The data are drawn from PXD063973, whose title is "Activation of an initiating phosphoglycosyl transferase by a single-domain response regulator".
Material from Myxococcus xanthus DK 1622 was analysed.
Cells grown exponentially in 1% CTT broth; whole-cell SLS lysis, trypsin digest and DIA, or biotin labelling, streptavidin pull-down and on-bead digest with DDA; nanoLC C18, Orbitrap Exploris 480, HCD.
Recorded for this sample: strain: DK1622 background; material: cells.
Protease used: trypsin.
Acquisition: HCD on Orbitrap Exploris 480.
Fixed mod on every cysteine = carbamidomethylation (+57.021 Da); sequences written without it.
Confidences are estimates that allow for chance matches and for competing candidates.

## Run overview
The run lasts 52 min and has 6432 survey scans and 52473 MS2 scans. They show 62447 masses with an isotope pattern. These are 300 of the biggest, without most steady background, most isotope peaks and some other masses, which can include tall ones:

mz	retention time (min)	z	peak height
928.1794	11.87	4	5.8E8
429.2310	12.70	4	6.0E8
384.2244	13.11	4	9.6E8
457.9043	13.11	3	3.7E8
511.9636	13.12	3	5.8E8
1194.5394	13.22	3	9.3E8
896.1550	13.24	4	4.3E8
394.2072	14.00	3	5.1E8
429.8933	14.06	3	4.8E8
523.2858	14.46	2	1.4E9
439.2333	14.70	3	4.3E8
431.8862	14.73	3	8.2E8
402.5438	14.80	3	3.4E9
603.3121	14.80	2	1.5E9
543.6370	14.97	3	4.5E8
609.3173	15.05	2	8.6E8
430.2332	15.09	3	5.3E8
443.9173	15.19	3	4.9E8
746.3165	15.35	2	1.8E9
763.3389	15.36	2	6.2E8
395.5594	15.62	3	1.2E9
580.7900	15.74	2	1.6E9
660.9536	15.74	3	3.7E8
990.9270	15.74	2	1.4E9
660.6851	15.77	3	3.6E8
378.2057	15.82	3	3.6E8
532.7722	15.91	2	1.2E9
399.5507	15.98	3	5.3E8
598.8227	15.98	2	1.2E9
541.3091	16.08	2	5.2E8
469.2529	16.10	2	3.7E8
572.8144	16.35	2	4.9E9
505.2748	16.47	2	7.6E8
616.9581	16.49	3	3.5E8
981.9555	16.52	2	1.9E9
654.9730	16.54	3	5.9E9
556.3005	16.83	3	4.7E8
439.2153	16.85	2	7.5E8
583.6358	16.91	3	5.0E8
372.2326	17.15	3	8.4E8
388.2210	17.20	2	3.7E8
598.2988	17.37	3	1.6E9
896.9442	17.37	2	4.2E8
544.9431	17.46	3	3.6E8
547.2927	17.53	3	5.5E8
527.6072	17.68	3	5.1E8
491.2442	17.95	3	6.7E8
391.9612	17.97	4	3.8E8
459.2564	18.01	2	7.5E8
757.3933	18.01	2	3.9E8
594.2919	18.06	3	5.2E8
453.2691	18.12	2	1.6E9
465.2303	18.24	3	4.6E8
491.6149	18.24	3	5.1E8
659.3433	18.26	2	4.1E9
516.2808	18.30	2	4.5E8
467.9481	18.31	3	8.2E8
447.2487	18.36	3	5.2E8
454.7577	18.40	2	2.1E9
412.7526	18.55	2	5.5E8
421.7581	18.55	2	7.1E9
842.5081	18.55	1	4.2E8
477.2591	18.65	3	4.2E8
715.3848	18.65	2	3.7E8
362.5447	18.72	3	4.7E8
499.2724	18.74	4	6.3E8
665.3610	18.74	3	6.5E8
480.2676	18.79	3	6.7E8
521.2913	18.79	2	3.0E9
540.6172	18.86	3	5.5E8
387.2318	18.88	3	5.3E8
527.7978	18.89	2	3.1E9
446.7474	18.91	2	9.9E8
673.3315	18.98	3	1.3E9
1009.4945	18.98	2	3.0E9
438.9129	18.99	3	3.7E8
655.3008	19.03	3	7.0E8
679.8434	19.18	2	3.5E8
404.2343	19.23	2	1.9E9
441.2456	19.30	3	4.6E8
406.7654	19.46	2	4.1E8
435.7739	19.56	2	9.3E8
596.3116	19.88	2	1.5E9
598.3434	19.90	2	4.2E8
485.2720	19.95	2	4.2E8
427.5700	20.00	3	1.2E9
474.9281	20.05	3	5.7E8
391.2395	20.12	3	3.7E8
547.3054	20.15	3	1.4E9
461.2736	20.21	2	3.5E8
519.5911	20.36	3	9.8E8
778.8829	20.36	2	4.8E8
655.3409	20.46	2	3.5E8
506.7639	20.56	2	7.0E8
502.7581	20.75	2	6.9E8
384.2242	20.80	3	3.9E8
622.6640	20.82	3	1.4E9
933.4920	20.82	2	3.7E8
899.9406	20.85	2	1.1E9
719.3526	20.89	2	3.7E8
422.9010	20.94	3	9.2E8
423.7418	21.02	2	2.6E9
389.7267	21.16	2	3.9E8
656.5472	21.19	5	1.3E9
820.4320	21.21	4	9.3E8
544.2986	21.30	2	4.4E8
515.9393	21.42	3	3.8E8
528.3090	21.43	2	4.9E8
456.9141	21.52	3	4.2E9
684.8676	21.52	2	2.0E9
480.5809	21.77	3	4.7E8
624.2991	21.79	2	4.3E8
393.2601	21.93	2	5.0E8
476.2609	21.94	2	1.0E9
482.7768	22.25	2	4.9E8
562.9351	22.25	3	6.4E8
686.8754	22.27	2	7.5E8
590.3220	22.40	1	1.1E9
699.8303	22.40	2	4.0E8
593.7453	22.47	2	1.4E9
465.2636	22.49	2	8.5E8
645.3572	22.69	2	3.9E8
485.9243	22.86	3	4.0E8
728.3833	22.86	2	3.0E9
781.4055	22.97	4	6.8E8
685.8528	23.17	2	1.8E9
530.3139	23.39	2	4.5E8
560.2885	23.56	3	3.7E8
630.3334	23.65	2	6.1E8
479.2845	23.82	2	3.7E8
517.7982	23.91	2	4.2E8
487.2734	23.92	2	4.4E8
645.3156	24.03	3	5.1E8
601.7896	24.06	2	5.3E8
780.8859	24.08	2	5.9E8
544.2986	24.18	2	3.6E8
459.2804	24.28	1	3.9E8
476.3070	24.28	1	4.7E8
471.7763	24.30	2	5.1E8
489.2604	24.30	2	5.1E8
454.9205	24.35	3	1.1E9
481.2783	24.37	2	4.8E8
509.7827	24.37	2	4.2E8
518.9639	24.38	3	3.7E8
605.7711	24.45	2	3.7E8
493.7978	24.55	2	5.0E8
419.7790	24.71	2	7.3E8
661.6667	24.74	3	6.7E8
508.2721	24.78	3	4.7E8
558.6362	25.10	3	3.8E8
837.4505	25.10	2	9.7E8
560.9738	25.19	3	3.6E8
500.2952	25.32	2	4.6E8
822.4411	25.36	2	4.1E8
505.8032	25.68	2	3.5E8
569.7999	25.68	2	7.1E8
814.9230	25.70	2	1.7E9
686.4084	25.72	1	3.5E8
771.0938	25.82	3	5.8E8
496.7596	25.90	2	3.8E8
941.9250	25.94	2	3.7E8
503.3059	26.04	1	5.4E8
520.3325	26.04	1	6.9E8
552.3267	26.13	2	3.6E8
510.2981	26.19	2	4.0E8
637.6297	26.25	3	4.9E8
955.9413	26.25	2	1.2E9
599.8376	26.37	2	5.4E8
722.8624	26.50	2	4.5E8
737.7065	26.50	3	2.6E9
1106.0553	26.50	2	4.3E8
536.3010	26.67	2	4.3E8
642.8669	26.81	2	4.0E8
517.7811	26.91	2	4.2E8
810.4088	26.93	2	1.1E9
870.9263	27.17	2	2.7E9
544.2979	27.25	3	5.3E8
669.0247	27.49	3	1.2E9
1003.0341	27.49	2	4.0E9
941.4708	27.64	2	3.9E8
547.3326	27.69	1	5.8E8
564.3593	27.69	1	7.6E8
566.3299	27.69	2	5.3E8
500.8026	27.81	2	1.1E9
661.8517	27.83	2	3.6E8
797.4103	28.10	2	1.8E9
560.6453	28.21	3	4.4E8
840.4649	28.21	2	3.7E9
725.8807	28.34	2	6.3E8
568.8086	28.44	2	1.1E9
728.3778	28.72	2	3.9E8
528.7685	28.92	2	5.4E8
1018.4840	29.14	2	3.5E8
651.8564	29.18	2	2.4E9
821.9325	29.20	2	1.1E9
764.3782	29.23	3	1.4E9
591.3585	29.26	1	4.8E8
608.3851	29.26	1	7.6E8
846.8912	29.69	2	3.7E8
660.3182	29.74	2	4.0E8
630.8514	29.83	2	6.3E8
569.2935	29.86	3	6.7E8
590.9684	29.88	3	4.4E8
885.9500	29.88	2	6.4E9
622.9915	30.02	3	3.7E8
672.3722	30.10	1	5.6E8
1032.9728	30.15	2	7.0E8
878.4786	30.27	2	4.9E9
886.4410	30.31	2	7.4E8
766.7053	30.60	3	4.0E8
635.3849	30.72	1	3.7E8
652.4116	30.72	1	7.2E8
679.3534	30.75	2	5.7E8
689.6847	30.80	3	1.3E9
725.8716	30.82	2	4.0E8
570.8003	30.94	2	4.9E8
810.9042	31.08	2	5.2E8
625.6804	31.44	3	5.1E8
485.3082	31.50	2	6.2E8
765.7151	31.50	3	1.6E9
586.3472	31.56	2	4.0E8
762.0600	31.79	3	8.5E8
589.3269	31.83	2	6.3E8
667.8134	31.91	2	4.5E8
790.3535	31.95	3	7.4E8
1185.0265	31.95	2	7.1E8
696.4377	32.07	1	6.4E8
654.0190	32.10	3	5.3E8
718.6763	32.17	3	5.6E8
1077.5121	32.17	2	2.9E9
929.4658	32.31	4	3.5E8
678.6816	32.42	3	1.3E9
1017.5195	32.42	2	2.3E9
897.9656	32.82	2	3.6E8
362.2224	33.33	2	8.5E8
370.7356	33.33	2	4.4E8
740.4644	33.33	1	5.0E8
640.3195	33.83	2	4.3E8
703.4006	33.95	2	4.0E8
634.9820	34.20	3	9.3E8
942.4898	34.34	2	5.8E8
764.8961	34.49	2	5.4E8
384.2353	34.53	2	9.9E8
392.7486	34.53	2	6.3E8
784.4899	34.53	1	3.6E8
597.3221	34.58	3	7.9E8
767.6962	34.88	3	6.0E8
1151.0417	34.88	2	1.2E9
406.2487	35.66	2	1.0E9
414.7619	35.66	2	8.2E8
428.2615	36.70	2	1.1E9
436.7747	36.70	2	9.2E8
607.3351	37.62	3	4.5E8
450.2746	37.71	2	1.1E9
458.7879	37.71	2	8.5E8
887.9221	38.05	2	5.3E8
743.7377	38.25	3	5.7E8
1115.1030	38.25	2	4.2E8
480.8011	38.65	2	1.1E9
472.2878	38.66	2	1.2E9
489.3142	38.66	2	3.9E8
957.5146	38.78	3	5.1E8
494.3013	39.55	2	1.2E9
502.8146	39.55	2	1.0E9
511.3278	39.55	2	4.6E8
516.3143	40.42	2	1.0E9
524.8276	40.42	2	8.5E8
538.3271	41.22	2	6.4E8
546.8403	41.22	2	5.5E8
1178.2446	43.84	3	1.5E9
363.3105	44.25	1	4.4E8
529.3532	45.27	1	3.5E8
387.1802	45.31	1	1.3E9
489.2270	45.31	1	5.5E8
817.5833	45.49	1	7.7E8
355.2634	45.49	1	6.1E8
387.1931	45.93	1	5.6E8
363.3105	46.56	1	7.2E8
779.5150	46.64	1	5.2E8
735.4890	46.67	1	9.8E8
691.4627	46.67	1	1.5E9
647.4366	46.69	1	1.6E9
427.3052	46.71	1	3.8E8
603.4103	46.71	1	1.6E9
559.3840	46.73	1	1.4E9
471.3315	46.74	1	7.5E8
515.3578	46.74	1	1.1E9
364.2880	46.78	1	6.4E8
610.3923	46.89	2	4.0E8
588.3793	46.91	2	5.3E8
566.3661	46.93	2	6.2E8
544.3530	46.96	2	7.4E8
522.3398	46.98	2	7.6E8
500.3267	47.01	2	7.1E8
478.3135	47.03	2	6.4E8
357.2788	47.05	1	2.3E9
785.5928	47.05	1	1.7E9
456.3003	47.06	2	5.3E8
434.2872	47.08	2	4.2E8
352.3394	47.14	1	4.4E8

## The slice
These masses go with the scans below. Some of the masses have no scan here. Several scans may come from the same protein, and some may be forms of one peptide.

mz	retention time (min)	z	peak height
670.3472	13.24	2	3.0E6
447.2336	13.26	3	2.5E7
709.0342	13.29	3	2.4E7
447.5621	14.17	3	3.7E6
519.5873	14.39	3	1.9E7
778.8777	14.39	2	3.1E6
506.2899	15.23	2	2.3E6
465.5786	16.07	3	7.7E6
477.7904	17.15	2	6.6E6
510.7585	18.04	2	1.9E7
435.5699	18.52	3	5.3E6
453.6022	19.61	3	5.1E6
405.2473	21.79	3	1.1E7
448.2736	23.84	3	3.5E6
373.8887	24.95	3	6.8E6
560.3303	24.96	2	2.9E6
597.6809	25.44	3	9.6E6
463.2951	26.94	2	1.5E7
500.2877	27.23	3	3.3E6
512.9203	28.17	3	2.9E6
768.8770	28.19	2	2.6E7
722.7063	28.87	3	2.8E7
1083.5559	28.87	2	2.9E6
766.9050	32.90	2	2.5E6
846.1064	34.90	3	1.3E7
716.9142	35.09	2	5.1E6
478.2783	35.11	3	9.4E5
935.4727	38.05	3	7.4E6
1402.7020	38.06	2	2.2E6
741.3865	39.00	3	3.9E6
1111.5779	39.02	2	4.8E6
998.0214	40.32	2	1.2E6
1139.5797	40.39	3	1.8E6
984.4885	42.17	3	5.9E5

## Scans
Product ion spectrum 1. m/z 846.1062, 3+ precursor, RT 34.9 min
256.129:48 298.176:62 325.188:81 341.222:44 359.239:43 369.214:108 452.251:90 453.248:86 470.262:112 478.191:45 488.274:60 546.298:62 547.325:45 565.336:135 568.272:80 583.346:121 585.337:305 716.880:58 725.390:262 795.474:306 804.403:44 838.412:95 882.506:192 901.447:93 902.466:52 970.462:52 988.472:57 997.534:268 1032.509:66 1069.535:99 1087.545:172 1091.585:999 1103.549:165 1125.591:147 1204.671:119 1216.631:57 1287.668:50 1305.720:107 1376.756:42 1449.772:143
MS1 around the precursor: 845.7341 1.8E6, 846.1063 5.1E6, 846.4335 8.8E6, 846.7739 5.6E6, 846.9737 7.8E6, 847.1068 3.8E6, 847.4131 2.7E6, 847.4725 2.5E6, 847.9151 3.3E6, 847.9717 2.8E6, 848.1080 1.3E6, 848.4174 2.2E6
Annotation: 795.474 -> y7, 585.337 -> y5, 997.534 -> y9, 725.390 -> y13^2, 882.506 -> y8, 1087.545 -> b10, 1125.591 -> y10, 1449.772 -> y13, 1069.535 -> b10-18, 901.447 -> b8, 453.248 -> PNLQ internal, 325.188 -> PNL internal, 568.272 -> PNLQD internal, 298.176 -> SPI internal, 716.880 -> y13-17^2, 988.472 -> b9, 970.462 -> b9-18, 359.239 -> y3
Interpretation: EGKDNPFLSVPNLQDSPIPEALR (highly likely)
Source protein: Serine/threonine protein phosphatase, 2C family (MXAN_5349, Q1D1H4)
Looks chimeric with: TLTATLPTYLNALSGR, charge 2, m/z 846.47; its peaks: 488.274 -> b5, 1091.585 -> y10, 1204.671 -> y11, 1305.720 -> y12, 1376.756 -> y13

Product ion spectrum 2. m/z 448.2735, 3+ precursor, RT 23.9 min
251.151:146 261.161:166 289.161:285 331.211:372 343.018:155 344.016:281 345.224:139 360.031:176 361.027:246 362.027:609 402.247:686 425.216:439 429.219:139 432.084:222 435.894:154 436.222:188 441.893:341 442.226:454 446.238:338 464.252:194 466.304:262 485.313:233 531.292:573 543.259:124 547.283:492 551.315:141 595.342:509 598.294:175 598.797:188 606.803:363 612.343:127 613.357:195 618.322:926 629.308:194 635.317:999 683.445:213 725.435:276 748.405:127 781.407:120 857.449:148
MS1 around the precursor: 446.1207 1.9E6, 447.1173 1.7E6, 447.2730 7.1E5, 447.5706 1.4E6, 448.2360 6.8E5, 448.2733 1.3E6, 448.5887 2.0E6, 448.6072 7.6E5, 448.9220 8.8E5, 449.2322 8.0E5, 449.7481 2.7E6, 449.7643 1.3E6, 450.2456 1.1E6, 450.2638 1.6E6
Annotation: 547.283 -> y5, 331.211 -> y3, 446.238 -> y4, 683.445 -> b7, 857.449 -> y9-18, 551.315 -> y11^2, 429.219 -> y9-18^2
Interpretation: LKIISAGLTDVGR (highly likely)
Source protein: Serine/threonine protein phosphatase, 2C family (MXAN_5349, Q1D1H4)

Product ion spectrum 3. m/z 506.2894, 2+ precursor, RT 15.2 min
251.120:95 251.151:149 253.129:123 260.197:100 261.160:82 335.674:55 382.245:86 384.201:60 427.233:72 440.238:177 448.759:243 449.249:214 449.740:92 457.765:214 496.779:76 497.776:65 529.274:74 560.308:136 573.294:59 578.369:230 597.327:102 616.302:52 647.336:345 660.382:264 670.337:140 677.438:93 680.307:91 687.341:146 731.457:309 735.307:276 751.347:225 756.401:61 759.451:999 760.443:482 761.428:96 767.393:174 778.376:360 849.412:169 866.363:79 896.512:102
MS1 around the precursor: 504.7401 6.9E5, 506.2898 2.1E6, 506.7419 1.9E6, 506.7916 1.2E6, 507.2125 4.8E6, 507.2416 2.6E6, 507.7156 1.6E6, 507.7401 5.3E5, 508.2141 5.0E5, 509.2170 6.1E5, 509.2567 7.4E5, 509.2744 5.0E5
Annotation: 759.451 -> b7, 731.457 -> a7, 660.382 -> b6, 448.759 -> b8^2, 253.129 -> y2, 896.512 -> b8, 497.776 -> precursor-17^2, 756.401 -> y7
Interpretation: RVVAYAVHP (highly likely)
Source protein: Ribose-phosphate pyrophosphokinase (prs, Q1D294)

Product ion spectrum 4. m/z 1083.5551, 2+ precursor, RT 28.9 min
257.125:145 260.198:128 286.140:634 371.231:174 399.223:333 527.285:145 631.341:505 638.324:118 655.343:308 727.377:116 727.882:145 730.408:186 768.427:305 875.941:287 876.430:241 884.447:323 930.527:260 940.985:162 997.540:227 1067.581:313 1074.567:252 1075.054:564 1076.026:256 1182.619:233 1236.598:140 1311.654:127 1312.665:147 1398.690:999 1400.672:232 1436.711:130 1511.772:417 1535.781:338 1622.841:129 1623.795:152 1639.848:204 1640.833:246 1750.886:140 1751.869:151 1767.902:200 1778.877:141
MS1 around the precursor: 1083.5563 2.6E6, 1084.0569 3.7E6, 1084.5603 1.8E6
Annotation: 1398.690 -> y12, 286.140 -> b3, 1075.054 -> precursor-17^2, 631.341 -> y5, 1511.772 -> y13, 1535.781 -> b14, 399.223 -> b4, 884.447 -> y15^2, 1067.581 -> y9, 655.343 -> b6, 768.427 -> b7, 875.941 -> y15-17^2, 930.527 -> y8, 1074.567 -> precursor-18^2, 1182.619 -> y10, 997.540 -> y17^2, 1639.848 -> y14, 1767.902 -> y15, 730.408 -> y6, 371.231 -> y3-17, 940.985 -> y16^2, 1312.665 -> y11 13C, 527.285 -> b5, 257.125 -> QQ internal, 1778.877 -> b16, 1750.886 -> y15-17, 1236.598 -> b11, 1436.711 -> b13, 260.198 -> y2, 1311.654 -> y11, 638.324 -> b6-17
Interpretation: GDLIQQISEDHSLVNEQIK (almost certain)
Source protein: Serine/threonine protein phosphatase, 2C family (MXAN_5349, Q1D1H4)

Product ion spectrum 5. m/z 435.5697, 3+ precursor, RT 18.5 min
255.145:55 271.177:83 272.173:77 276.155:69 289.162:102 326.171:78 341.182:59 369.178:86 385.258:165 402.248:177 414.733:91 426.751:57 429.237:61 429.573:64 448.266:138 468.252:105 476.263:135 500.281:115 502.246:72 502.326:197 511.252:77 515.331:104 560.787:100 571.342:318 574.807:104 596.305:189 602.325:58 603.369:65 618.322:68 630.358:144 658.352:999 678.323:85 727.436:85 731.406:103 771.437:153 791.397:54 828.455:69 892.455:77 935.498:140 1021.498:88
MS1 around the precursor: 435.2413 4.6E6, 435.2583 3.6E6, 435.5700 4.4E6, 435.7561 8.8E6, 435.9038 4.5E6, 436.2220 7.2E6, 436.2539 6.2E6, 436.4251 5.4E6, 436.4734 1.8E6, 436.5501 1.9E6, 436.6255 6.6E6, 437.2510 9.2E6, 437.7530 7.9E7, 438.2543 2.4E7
Annotation: 596.305 -> y10^2, 560.787 -> y9^2, 1021.498 -> y8, 678.323 -> y5, 892.455 -> y7, 511.252 -> y8^2, 502.246 -> y8-18^2
Interpretation: IAVETIDKEMR (highly likely)
Source protein: Serine/threonine protein phosphatase, 2C family (MXAN_5349, Q1D1H4)

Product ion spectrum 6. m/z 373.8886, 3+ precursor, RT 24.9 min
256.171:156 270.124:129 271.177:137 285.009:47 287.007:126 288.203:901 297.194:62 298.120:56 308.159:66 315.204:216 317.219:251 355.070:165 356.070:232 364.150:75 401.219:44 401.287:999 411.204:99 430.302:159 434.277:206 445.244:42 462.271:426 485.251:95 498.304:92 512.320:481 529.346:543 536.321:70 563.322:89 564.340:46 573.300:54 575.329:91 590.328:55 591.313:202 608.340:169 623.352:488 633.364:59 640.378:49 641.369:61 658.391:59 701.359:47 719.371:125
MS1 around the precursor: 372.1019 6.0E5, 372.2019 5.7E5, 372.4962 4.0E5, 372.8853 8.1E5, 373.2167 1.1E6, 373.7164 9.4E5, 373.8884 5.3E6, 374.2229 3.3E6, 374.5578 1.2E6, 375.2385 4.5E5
Annotation: 401.287 -> y3, 288.203 -> y2, 529.346 -> y4, 512.320 -> y4-17, 462.271 -> b4, 315.204 -> b3, 434.277 -> a4, 591.313 -> b5, 271.177 -> y2-17, 719.371 -> b6, 563.322 -> a5, 364.150 -> SFE internal, 297.194 -> b3-18, 641.369 -> y5-17, 658.391 -> y5, 573.300 -> b5-18, 640.378 -> y5-18, 701.359 -> b6-18, 445.244 -> b4-17
Interpretation: KVSFEQLLR (almost certain)
Source protein: Peptide methionine sulfoxide reductase MsrA (msrA, Q1CWQ0)

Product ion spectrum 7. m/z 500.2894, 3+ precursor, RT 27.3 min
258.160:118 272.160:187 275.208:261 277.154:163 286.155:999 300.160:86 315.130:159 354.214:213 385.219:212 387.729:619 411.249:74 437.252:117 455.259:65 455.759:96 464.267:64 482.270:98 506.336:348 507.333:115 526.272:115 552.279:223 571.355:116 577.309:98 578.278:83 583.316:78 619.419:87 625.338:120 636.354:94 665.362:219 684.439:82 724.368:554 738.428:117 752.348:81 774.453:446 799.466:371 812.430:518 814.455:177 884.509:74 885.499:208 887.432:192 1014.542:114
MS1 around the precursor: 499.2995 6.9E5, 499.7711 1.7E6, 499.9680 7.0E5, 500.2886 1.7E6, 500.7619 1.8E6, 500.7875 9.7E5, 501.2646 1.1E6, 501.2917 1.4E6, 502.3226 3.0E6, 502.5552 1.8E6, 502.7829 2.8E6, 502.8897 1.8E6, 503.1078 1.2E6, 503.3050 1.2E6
Annotation: -
Interpretation: no confident match

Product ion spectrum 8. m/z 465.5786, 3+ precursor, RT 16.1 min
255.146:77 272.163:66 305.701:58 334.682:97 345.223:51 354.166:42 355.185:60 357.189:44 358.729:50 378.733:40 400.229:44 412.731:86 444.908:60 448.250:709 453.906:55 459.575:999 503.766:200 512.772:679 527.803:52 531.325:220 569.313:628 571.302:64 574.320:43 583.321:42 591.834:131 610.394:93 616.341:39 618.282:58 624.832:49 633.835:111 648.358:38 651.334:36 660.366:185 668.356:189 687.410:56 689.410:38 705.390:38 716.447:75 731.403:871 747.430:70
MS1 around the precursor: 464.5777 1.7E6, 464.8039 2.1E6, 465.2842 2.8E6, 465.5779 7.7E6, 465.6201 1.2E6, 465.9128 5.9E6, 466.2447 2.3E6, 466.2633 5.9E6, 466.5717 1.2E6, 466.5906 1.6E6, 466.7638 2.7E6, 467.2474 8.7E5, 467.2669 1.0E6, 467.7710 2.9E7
Annotation: 459.575 -> precursor-18^3, 448.250 -> y8^2, 512.772 -> y9^2, 569.313 -> y10^2, 503.766 -> y9-18^2, 668.356 -> y6, 633.835 -> y11^2, 334.682 -> y6^2, 412.731 -> y7^2, 255.146 -> y2-17, 571.302 -> y5, 355.185 -> b6-18^2, 624.832 -> y11-18^2, 357.189 -> EAR internal, 354.166 -> b3-17, 651.334 -> y6-17
Interpretation: QELEARPPMAPR (almost certain)
Source protein: Indole-3-glycerol phosphate synthase (trpC, Q1CZH5)

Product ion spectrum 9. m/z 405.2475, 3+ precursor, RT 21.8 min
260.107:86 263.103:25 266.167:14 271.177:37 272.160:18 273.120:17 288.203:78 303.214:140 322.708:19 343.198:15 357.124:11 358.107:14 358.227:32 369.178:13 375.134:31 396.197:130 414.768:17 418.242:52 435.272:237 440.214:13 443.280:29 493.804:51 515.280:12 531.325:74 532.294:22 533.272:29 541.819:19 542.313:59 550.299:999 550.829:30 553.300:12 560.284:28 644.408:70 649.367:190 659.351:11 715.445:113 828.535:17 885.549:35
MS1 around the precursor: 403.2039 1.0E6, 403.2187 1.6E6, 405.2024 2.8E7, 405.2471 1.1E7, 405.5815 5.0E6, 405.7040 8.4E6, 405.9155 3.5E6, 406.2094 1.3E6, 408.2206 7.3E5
Annotation: 303.214 -> y2, 715.445 -> y6, 531.325 -> y4, 644.408 -> y5, 542.313 -> y10-17^2, 418.242 -> y3, 493.804 -> y9^2, 885.549 -> y8, 358.227 -> y6^2, 550.829 -> y10^2, 443.280 -> y8^2, 541.819 -> y10-18^2, 322.708 -> y5^2, 272.160 -> TGL internal, 828.535 -> y7, 273.120 -> NTG internal, 414.768 -> y7^2, 343.198 -> TGLA internal, 266.167 -> y4^2, 369.178 -> b4-17, 553.300 -> b6-17
Interpretation: LNTGLAIIDKR (almost certain)
Source protein: Ribose-phosphate pyrophosphokinase (prs, Q1D294)

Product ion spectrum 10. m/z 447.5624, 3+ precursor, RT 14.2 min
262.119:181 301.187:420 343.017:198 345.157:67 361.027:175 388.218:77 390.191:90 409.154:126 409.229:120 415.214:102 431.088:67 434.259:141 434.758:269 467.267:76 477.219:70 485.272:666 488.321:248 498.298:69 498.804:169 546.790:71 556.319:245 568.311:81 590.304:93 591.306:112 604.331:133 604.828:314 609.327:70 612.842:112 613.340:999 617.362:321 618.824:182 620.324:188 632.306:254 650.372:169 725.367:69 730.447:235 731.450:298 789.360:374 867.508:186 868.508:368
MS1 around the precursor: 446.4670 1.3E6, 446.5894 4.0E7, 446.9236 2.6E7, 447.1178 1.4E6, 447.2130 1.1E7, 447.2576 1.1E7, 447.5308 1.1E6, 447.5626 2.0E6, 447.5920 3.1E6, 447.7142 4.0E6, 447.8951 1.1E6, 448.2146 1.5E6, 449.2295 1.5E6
Annotation: 650.372 -> y6
Interpretation: VFAGN[+0.9840]SNPGLAHR (less likely) / VFAGNSN[+0.9840]PGLAHR (less likely)
Source protein: Ribose-phosphate pyrophosphokinase (prs, Q1D294), if the peptide is right

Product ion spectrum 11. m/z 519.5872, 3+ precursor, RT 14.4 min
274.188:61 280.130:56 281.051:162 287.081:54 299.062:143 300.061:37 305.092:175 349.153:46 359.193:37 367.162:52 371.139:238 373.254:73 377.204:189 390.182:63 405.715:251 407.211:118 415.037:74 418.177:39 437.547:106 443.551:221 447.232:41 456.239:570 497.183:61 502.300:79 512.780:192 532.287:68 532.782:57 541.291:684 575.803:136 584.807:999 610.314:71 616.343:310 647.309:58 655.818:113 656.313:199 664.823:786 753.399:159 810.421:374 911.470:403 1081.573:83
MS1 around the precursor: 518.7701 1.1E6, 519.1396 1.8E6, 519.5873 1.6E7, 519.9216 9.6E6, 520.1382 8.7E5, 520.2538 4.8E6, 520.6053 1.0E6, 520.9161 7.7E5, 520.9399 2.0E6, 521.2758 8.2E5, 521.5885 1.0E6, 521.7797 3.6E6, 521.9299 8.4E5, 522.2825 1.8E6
Annotation: 584.807 -> y11^2, 664.823 -> y12^2, 541.291 -> y10^2, 456.239 -> y8^2, 911.470 -> y8, 810.421 -> y7, 616.343 -> y5, 405.715 -> y7^2, 371.139 -> b3-18, 443.551 -> y12^3, 656.313 -> y12-17^2, 512.780 -> y9^2, 377.204 -> y6^2, 305.092 -> CSG internal, 753.399 -> y6, 575.803 -> y11-18^2, 655.818 -> y12-18^2, 1081.573 -> y10, 502.300 -> y4, 373.254 -> y3, 532.287 -> y10-18^2, 274.188 -> y2, 532.782 -> y10-17^2, 287.081 -> CSG-18 internal, 447.232 -> y8-18^2, 418.177 -> CSGL internal, 359.193 -> SGLT internal
Interpretation: EVCSGLTGHNEVVR (almost certain)
Source protein: Peptide methionine sulfoxide reductase MsrA (msrA, Q1CWQ0)

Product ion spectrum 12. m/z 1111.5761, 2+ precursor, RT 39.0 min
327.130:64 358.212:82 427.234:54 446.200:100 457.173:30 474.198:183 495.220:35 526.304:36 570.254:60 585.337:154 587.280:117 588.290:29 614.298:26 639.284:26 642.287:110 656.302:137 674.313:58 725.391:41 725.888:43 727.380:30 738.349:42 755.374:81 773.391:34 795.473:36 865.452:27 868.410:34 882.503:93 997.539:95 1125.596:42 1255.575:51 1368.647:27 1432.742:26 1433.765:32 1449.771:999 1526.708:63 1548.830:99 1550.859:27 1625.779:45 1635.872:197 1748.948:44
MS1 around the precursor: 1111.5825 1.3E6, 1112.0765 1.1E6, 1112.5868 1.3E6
Against scan 1, the neutral mass is about 314.16 Da lighter. Recurring here: scan 1's y5, y7, y8, y9, y10, y13 and y13^2. Moved by the same mass: scan 1's b8 to 587.280 (b5 here), b9 to 674.313 (b6 here), b10 to 773.391 (b7 here).
Annotation: 1449.771 -> y13, 1635.872 -> y15, 474.198 -> b4, 585.337 -> y5, 656.302 -> b6-18, 587.280 -> b5, 446.200 -> a4, 1548.830 -> y14, 997.539 -> y9, 882.503 -> y8, 358.212 -> PFL internal, 755.374 -> b7-18, 327.130 -> b3, 570.254 -> b5-17, 674.313 -> b6, 1748.948 -> y16, 725.888 -> y13^2 13C, 1125.596 -> y10, 725.391 -> y13^2, 795.473 -> y7, 773.391 -> b7, 457.173 -> b4-17, 1432.742 -> y13-17
Interpretation: DNPFLSVPNLQDSPIPEALR (almost certain)
Source protein: Serine/threonine protein phosphatase, 2C family (MXAN_5349, Q1D1H4)
Looks chimeric with: ELQDIVSALGCGIGSDFDISK, charge 2, m/z 1112.54; its peaks: 868.410 -> y8, 1368.647 -> y13, 1526.708 -> y15, 1625.779 -> y16

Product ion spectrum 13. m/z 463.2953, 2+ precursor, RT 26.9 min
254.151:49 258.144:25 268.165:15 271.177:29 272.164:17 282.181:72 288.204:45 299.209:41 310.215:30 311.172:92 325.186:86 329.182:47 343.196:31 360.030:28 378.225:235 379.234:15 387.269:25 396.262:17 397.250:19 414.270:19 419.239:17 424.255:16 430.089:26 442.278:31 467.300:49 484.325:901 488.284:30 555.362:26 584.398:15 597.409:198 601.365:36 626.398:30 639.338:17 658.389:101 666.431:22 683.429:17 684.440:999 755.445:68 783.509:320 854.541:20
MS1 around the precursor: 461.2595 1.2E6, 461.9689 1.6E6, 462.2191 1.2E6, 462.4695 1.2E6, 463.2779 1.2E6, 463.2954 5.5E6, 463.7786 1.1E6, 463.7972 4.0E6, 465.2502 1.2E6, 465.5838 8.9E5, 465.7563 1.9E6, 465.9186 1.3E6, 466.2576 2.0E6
Annotation: 684.440 -> y6, 484.325 -> y4, 783.509 -> y7, 597.409 -> y5, 311.172 -> b4-18, 467.300 -> y4-17, 329.182 -> b4, 288.204 -> y2, 299.209 -> y5^2, 310.215 -> LPV internal, 271.177 -> y2-17, 387.269 -> y3, 258.144 -> AVS internal, 666.431 -> y6-18, 854.541 -> y8, 424.255 -> b5-18
Interpretation: AAVSLPVLR (almost certain)
Source protein: Indole-3-glycerol phosphate synthase (trpC, Q1CZH5)

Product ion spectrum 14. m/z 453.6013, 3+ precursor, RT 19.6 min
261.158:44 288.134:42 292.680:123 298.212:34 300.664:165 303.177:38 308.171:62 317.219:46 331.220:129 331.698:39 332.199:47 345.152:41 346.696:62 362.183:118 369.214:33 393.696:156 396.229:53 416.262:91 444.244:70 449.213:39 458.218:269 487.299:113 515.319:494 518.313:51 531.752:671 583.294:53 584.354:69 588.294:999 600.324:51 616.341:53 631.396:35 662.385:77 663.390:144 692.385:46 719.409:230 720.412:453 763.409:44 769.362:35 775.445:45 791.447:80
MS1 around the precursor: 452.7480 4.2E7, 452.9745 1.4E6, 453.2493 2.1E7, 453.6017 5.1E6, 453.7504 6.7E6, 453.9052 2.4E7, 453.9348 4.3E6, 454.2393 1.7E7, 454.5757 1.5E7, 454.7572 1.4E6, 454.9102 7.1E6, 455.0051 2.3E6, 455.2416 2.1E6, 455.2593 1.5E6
Annotation: 292.680 -> y5^2, 487.299 -> y4, 416.262 -> y3, 584.354 -> y5, 308.171 -> b3, 518.313 -> b5, 775.445 -> b8, 303.177 -> y2, 631.396 -> b6
Interpretation: AVHPILSGPAIQR (highly likely)
Source protein: Ribose-phosphate pyrophosphokinase (prs, Q1D294)

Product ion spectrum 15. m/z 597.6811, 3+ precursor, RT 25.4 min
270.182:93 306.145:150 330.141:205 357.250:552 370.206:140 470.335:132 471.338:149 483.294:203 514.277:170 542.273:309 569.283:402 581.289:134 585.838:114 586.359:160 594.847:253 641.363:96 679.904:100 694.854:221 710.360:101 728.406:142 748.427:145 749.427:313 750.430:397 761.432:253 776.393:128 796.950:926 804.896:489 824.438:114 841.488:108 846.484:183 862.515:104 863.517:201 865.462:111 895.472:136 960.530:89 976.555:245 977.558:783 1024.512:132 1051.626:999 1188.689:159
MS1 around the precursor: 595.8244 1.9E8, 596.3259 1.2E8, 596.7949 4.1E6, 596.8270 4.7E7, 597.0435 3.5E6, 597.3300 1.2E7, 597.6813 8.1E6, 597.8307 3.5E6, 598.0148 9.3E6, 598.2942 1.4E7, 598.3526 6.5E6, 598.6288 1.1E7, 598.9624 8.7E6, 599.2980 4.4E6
Annotation: 1051.626 -> y10, 796.950 -> y15^2, 594.847 -> y11^2, 761.432 -> y14^2, 846.484 -> y16^2, 1188.689 -> y11, 306.145 -> AYA internal, 728.406 -> y7, 585.838 -> y11-18^2, 841.488 -> y8, 679.904 -> y13^2, 270.182 -> b3
Interpretation: VVAYAVHPILSGPAIQR (almost certain)
Source protein: Ribose-phosphate pyrophosphokinase (prs, Q1D294)

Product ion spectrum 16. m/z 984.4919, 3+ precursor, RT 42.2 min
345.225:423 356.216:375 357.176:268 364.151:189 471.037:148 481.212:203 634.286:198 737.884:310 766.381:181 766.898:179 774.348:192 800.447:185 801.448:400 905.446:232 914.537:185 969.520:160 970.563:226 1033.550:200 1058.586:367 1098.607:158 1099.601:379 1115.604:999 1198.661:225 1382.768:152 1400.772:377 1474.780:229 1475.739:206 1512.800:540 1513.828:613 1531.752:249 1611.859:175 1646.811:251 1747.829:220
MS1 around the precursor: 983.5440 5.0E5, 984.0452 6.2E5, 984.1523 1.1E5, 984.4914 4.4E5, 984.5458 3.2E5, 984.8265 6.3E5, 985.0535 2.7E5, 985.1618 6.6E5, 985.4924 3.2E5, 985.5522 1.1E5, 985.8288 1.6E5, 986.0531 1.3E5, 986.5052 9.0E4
Annotation: 1115.604 -> y11, 345.225 -> y3, 801.448 -> y7, 1058.586 -> y10, 737.884 -> y14^2, 1646.811 -> y16, 1531.752 -> y15, 905.446 -> b10, 1474.780 -> y14, 1747.829 -> y17, 634.286 -> b7, 774.348 -> b9-18, 364.151 -> b3, 914.537 -> y8, 766.381 -> y15^2
Interpretation: AYEAAGASAISVLTDGPDFGGSLEDLVAVR (highly likely)
Source protein: Indole-3-glycerol phosphate synthase (trpC, Q1CZH5)

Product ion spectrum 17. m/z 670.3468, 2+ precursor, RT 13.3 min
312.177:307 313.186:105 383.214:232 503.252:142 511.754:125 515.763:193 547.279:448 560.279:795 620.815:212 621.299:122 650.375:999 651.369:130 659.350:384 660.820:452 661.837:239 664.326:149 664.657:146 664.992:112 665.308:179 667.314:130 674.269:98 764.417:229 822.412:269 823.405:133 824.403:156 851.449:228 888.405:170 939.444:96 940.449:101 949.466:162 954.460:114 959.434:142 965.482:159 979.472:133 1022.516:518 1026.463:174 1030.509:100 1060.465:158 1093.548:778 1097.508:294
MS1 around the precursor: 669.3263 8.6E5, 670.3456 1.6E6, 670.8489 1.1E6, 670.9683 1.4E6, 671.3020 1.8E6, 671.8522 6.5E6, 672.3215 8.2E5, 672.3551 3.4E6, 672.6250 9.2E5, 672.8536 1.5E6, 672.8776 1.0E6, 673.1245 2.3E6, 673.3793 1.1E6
Annotation: 650.375 -> y6, 1093.548 -> y11, 1022.516 -> y10, 547.279 -> y11^2, 312.177 -> y2, 661.837 -> precursor-17^2, 383.214 -> y3, 764.417 -> y7, 851.449 -> y8, 620.815 -> y12^2, 965.482 -> y9, 503.252 -> y10-17^2, 511.754 -> y10^2, 940.449 -> b10-17
Interpretation: VFAGNSNPGLAHR (almost certain)
Source protein: Ribose-phosphate pyrophosphokinase (prs, Q1D294)

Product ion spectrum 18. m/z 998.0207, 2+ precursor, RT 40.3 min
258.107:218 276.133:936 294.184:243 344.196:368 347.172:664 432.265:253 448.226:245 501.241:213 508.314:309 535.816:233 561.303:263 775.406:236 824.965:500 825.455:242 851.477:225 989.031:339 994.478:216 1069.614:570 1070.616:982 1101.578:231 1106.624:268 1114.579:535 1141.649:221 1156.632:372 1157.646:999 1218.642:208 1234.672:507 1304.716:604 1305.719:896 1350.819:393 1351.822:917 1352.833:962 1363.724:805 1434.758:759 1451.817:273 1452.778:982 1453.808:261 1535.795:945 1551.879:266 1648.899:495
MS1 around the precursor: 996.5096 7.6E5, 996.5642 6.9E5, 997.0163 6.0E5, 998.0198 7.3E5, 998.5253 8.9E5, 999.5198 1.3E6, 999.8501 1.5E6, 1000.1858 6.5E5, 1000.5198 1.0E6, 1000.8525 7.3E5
Annotation: 1535.795 -> y13, 276.133 -> b3, 1363.724 -> y11, 1434.758 -> y12, 347.172 -> b4, 1234.672 -> y10, 1648.899 -> y14, 989.031 -> precursor-18^2, 508.314 -> y4, 1106.624 -> y9, 561.303 -> b6, 294.184 -> y2
Interpretation: GFAALTAEQQDELLTLFK (almost certain)
Source protein: Gluconate 2-dehydrogenase (MXAN_1341, Q1DCM5)

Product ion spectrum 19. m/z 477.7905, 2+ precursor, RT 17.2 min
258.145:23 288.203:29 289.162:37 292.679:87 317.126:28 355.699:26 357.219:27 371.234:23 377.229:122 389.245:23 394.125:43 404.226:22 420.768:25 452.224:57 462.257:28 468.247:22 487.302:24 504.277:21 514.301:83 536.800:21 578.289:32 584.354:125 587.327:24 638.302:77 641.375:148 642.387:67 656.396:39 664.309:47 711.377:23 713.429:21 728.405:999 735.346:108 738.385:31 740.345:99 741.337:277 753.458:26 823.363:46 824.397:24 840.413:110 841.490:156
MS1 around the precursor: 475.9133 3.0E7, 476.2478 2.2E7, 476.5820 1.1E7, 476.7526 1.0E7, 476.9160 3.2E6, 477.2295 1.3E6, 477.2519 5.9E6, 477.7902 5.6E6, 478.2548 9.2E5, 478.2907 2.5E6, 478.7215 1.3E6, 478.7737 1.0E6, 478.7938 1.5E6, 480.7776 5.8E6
Compared with scan 14, this peptide measures about 404.22 Da lighter. Shared peaks include that scan's y4, y5 and y5^2. Moved by the same mass: scan 14's b8 to 371.234 (b4 here).
Annotation: 728.405 -> y7, 841.490 -> y8, 641.375 -> y6, 584.354 -> y5, 292.679 -> y5^2, 355.699 -> y7-18^2, 487.302 -> y4, 258.145 -> LSG internal, 371.234 -> b4, 711.377 -> y7-17
Interpretation: ILSGPAIQR (almost certain)
Source protein: Ribose-phosphate pyrophosphokinase (prs, Q1D294)

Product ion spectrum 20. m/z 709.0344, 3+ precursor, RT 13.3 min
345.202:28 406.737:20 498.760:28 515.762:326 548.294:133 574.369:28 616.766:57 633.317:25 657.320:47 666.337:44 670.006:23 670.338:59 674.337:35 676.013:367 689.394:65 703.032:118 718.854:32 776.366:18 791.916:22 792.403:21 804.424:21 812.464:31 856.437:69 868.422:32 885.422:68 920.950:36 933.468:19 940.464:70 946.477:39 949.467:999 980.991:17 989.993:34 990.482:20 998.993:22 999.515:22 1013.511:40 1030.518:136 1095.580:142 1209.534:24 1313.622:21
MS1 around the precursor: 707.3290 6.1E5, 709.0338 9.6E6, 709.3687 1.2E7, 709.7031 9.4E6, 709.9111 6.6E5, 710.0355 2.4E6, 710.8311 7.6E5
Annotation: -
Interpretation: unassigned

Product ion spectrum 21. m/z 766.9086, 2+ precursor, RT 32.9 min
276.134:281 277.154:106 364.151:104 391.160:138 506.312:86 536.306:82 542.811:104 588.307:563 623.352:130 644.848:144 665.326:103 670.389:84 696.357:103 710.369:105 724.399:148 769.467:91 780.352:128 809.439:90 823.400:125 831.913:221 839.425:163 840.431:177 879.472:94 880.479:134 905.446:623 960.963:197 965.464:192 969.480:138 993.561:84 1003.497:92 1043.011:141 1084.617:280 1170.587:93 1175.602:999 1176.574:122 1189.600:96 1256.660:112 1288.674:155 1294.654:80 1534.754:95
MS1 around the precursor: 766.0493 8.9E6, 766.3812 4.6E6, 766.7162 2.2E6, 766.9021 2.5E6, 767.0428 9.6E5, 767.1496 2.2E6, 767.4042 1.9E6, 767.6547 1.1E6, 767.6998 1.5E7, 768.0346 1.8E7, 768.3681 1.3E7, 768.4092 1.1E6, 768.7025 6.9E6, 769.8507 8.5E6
Annotation: 1084.617 -> y10, 1256.660 -> y12, 277.154 -> b2, 542.811 -> y10^2, 670.389 -> y6
Interpretation: YLGDPAFVDVPLAR (highly likely)
Source protein: Glutathione hydrolase proenzyme (ggt, Q1DCI3)
Looks chimeric with: AILAHPEFIEGDYDTSFLTR, charge 3, m/z 765.71; its peaks: 506.312 -> b5, 623.352 -> y5, 724.399 -> y6, 839.425 -> y7, 879.472 -> b8

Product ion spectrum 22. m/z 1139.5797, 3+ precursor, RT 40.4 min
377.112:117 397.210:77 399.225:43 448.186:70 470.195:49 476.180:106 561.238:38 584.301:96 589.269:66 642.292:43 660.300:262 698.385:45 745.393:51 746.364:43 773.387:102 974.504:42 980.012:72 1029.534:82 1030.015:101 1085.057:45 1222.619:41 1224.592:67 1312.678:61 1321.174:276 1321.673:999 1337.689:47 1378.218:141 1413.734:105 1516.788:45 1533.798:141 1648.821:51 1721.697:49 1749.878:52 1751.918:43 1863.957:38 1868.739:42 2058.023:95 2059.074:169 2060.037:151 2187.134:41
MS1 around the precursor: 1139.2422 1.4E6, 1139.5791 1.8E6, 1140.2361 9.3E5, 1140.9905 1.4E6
Annotation: -
Interpretation: no peptide assigned
Several fragments fit a peptide of similar m/z: CTDVLAIPTSAVQPSMNLAQSSAVLLYLCHR, charge 3, m/z 1139.25; its peaks: 377.112 -> b3, 476.180 -> b4, 589.269 -> b5, 660.300 -> b6, 773.387 -> b7, 2060.037 -> y18

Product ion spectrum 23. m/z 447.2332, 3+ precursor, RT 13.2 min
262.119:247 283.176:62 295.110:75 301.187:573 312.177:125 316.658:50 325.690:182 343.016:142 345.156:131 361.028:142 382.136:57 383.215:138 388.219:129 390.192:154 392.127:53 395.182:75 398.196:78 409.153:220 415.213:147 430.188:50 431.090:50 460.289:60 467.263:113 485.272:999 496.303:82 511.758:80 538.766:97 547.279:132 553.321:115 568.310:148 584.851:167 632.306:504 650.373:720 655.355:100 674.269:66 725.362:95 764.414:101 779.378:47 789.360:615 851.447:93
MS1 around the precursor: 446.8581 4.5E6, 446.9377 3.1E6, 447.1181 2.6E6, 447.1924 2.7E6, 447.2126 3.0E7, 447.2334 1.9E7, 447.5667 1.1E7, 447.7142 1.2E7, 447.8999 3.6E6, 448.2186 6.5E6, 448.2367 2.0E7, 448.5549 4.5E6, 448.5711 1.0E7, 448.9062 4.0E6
The same neutral mass as scan 17, at another charge and at about the same time. Shared peaks include that scan's y2, y3, y6, y7, y8, y10^2 and y11^2.
Annotation: 650.373 -> y6, 325.690 -> y6^2, 383.215 -> y3, 547.279 -> y11^2, 312.177 -> y2, 553.321 -> y5, 764.414 -> y7, 538.766 -> y11-17^2, 851.447 -> y8, 496.303 -> y4, 511.758 -> y10^2
Interpretation: VFAGNSNPGLAHR (almost certain)
Source protein: Ribose-phosphate pyrophosphokinase (prs, Q1D294)
Looks chimeric with: NFM[+15.9949]PSPGK, charge 2, m/z 447.21; its peaks: 262.119 -> b2, 301.187 -> y3, 388.219 -> y4, 409.153 -> b3, 485.272 -> y5, 632.306 -> y6, 779.378 -> y7

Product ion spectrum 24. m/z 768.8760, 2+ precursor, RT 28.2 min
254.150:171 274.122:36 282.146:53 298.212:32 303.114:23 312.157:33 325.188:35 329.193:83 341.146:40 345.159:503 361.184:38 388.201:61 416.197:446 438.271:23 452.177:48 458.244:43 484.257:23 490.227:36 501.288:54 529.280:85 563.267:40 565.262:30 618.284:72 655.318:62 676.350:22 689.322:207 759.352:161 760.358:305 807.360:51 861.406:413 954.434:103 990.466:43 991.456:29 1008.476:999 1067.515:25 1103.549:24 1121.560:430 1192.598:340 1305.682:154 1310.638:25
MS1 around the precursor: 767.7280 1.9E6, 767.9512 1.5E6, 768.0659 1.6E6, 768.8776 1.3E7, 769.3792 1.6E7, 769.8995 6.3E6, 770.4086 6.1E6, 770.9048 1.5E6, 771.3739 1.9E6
Annotation: 1008.476 -> y9, 345.159 -> b3, 416.197 -> b4, 1121.560 -> y10, 861.406 -> y8, 1192.598 -> y11, 760.358 -> y7, 689.322 -> y6, 1305.682 -> y12, 529.280 -> b5, 618.284 -> y5, 388.201 -> a4, 501.288 -> a5, 458.244 -> CLAI internal, 990.466 -> y9-18, 361.184 -> y3, 490.227 -> y4, 274.122 -> CL internal, 298.212 -> LAI internal, 991.456 -> y9-17, 1103.549 -> y10-18, 676.350 -> b6
Interpretation: ACLAIFTAAQEDAR (almost certain)
Source protein: Serine/threonine protein phosphatase, 2C family (MXAN_5349, Q1D1H4)
Looks chimeric with: QPDQIFSEFDGPR, charge 2, m/z 768.36; its peaks: 329.193 -> y3, 341.146 -> b3, 807.360 -> y7, 954.434 -> y8, 1067.515 -> y9

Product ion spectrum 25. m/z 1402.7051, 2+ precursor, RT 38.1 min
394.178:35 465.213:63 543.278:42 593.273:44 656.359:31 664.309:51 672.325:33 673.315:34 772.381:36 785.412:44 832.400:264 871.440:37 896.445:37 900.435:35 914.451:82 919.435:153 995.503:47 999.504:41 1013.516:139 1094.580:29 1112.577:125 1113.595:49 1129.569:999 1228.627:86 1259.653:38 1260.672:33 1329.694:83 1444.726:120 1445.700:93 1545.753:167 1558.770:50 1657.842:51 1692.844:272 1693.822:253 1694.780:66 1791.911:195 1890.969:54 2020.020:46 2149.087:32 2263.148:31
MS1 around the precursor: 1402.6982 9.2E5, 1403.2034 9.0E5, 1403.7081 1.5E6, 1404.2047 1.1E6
Annotation: 1129.569 -> y11, 1692.844 -> y16, 832.400 -> y8, 1791.911 -> y17, 1545.753 -> y15, 919.435 -> y9, 1013.516 -> b9, 1112.577 -> b10, 1444.726 -> y14, 1228.627 -> y12, 1329.694 -> y13, 914.451 -> b8, 465.213 -> y4, 1890.969 -> y18, 1657.842 -> b15-18, 664.309 -> y6, 1558.770 -> b14-18, 995.503 -> b9-18, 2020.020 -> y19, 785.412 -> b7, 593.273 -> y5, 543.278 -> b5, 1259.653 -> b11, 896.445 -> y17^2, 394.178 -> y3, 2149.087 -> y20, 656.359 -> b6, 1094.580 -> b10-18
Interpretation: IQDSVLEEVVFTDTVPLSPAAQACSK (almost certain)
Source protein: Ribose-phosphate pyrophosphokinase (prs, Q1D294)

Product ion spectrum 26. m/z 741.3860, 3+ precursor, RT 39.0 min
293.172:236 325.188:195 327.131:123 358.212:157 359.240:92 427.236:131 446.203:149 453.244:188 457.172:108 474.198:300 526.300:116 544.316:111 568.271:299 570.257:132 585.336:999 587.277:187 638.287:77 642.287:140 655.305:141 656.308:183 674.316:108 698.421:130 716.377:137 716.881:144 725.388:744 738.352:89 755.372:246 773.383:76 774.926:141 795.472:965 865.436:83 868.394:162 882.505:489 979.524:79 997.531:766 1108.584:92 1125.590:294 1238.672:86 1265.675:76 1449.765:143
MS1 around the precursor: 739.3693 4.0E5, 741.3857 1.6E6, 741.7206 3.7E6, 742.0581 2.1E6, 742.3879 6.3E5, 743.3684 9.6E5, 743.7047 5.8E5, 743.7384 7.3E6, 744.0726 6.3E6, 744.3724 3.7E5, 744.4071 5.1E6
Same neutral mass as scan 12, at another charge and at about the same time. The peaks in common include scan 12's b7, y5, y7, y8, y9, y10, y13 and y13^2.
Annotation: 585.336 -> y5, 795.472 -> y7, 997.531 -> y9, 725.388 -> y13^2, 882.505 -> y8, 474.198 -> b4, 568.271 -> PNLQD internal, 1125.590 -> y10, 755.372 -> b7-18, 293.172 -> y5^2, 325.188 -> PNL internal, 453.244 -> PNLQ internal, 587.277 -> b5, 656.308 -> b6-18, 358.212 -> PFL internal, 446.203 -> a4, 716.881 -> y13-17^2, 1449.765 -> y13, 774.926 -> y14^2, 655.305 -> PNLQDS internal, 716.377 -> y13-18^2, 570.257 -> b5-17, 698.421 -> y6, 327.131 -> b3, 544.316 -> PFLSV internal, 457.172 -> b4-17, 674.316 -> b6, 359.240 -> y3, 1238.672 -> y11, 979.524 -> y9-18, 773.383 -> b7
Interpretation: DNPFLSVPNLQDSPIPEALR (almost certain)
Source protein: Serine/threonine protein phosphatase, 2C family (MXAN_5349, Q1D1H4)

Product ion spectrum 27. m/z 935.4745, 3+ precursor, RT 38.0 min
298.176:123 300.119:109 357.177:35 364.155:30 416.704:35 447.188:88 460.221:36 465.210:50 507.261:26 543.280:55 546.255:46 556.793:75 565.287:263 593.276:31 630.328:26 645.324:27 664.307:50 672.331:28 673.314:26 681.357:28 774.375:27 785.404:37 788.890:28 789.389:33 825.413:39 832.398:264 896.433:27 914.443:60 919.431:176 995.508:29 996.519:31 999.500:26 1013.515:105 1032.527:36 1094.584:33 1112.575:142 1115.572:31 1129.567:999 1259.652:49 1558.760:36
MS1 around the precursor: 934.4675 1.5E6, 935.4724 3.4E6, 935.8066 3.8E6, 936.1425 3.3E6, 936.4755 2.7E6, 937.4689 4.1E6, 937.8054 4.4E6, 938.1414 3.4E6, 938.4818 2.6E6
Same neutral mass as scan 25, at another charge and at about the same time. Recurring here: that scan's b10, b11, y4, y5, y6, y8, y9 and y11.
Annotation: 1129.567 -> y11, 832.398 -> y8, 565.287 -> y11^2, 919.431 -> y9, 1112.575 -> b10, 298.176 -> TVP internal, 1013.515 -> b9, 914.443 -> b8, 543.280 -> b5, 465.210 -> y4, 664.307 -> y6, 1259.652 -> b11, 785.404 -> b7, 1558.760 -> b14-18, 460.221 -> y9^2, 1032.527 -> y10, 357.177 -> b3, 416.704 -> y8^2, 1094.584 -> b10-18, 996.519 -> b9-18 13C, 593.276 -> y5, 995.508 -> b9-18
Interpretation: IQDSVLEEVVFTDTVPLSPAAQACSK (almost certain)
Source protein: Ribose-phosphate pyrophosphokinase (prs, Q1D294)

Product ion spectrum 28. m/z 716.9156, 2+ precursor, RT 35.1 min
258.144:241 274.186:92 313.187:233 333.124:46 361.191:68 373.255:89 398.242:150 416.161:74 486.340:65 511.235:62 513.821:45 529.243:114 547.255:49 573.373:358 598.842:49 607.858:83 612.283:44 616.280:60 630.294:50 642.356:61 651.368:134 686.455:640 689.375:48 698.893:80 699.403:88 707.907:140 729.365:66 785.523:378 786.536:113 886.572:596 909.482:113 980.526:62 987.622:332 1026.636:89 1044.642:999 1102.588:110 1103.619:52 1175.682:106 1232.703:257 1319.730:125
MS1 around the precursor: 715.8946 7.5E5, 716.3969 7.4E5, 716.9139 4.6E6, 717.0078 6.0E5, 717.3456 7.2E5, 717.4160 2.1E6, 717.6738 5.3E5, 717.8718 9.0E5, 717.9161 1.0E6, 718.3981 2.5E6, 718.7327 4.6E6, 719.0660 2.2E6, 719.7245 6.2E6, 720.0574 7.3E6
Annotation: 1044.642 -> y10, 686.455 -> y6, 886.572 -> y8, 785.523 -> y7, 573.373 -> y5, 987.622 -> y9, 1232.703 -> y12, 258.144 -> b3, 707.907 -> precursor-18^2, 651.368 -> y13-18^2, 1319.730 -> y13, 529.243 -> b6-18, 1175.682 -> y11, 274.186 -> y2, 1026.636 -> y10-18, 373.255 -> y3, 729.365 -> b8-18, 486.340 -> y4, 630.294 -> b7-18, 547.255 -> b6, 333.124 -> SGMG internal, 513.821 -> y10-18^2
Interpretation: LSGMGTTVISLVVR (almost certain)
Source protein: Serine/threonine protein phosphatase, 2C family (MXAN_5349, Q1D1H4)

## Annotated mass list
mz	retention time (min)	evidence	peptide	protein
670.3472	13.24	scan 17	VFAGNSNPGLAHR	prs
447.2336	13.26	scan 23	VFAGNSNPGLAHR	prs
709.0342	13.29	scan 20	unknown	-
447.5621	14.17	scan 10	VFAGN[+0.9840]SNPGLAHR (only a guess)	prs, if the peptide is right
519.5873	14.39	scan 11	EVCSGLTGHNEVVR	msrA
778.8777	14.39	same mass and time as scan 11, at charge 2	EVCSGLTGHNEVVR	msrA
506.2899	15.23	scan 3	RVVAYAVHP	prs
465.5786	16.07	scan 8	QELEARPPMAPR	trpC
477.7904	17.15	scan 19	ILSGPAIQR	prs
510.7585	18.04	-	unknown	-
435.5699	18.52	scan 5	IAVETIDKEMR	Serine/threonine protein phosphatase, 2C family (Q1D1H4)
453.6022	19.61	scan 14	AVHPILSGPAIQR	prs
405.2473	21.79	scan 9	LNTGLAIIDKR	prs
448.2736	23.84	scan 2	LKIISAGLTDVGR	Serine/threonine protein phosphatase, 2C family (Q1D1H4)
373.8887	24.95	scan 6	KVSFEQLLR	msrA
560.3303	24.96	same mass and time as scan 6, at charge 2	KVSFEQLLR	msrA
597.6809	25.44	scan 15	VVAYAVHPILSGPAIQR	prs
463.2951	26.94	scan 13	AAVSLPVLR	trpC
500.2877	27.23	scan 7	unknown	-
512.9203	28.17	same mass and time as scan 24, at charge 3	ACLAIFTAAQEDAR	Serine/threonine protein phosphatase, 2C family (Q1D1H4)
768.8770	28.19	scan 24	ACLAIFTAAQEDAR	Serine/threonine protein phosphatase, 2C family (Q1D1H4)
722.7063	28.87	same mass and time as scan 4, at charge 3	GDLIQQISEDHSLVNEQIK	Serine/threonine protein phosphatase, 2C family (Q1D1H4)
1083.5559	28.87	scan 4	GDLIQQISEDHSLVNEQIK	Serine/threonine protein phosphatase, 2C family (Q1D1H4)
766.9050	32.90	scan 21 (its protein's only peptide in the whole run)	YLGDPAFVDVPLAR	ggt (rests on one peptide)
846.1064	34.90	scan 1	EGKDNPFLSVPNLQDSPIPEALR	Serine/threonine protein phosphatase, 2C family (Q1D1H4)
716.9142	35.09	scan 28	LSGMGTTVISLVVR	Serine/threonine protein phosphatase, 2C family (Q1D1H4)
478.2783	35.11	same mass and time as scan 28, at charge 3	LSGMGTTVISLVVR	Serine/threonine protein phosphatase, 2C family (Q1D1H4)
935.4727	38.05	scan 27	IQDSVLEEVVFTDTVPLSPAAQACSK	prs
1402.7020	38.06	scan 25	IQDSVLEEVVFTDTVPLSPAAQACSK	prs
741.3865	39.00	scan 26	DNPFLSVPNLQDSPIPEALR	Serine/threonine protein phosphatase, 2C family (Q1D1H4)
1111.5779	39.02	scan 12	DNPFLSVPNLQDSPIPEALR	Serine/threonine protein phosphatase, 2C family (Q1D1H4)
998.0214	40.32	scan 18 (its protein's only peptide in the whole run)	GFAALTAEQQDELLTLFK	Gluconate 2-dehydrogenase (Q1DCM5) (rests on one peptide)
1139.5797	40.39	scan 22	unknown	-
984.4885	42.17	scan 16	AYEAAGASAISVLTDGPDFGGSLEDLVAVR	trpC

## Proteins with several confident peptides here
- Scans 1, 2, 4, 5, 12, 24, 26 and 28: 7 peptides of Serine/threonine protein phosphatase, 2C family (MXAN_5349, Q1D1H4). These scans cover residues 13-25, 61-71, 75-97, 103-130 and 149-167 of its 265 residues.
- Scans 3, 9, 14, 15, 17, 19, 23, 25 and 27: 7 peptides of Ribose-phosphate pyrophosphokinase (prs, Q1D294). These scans cover residues 8-20, 187-197 and 245-288 of its 316 residues. Scan 10 may belong here too.
- Scans 6 and 11: 2 peptides of Peptide methionine sulfoxide reductase MsrA (msrA, Q1CWQ0). These scans cover residues 88-101 and 108-116 of its 218 residues.
- Scans 8, 13 and 16: 3 peptides of Indole-3-glycerol phosphate synthase (trpC, Q1CZH5). These scans cover residues 16-27 and 75-113 of its 262 residues.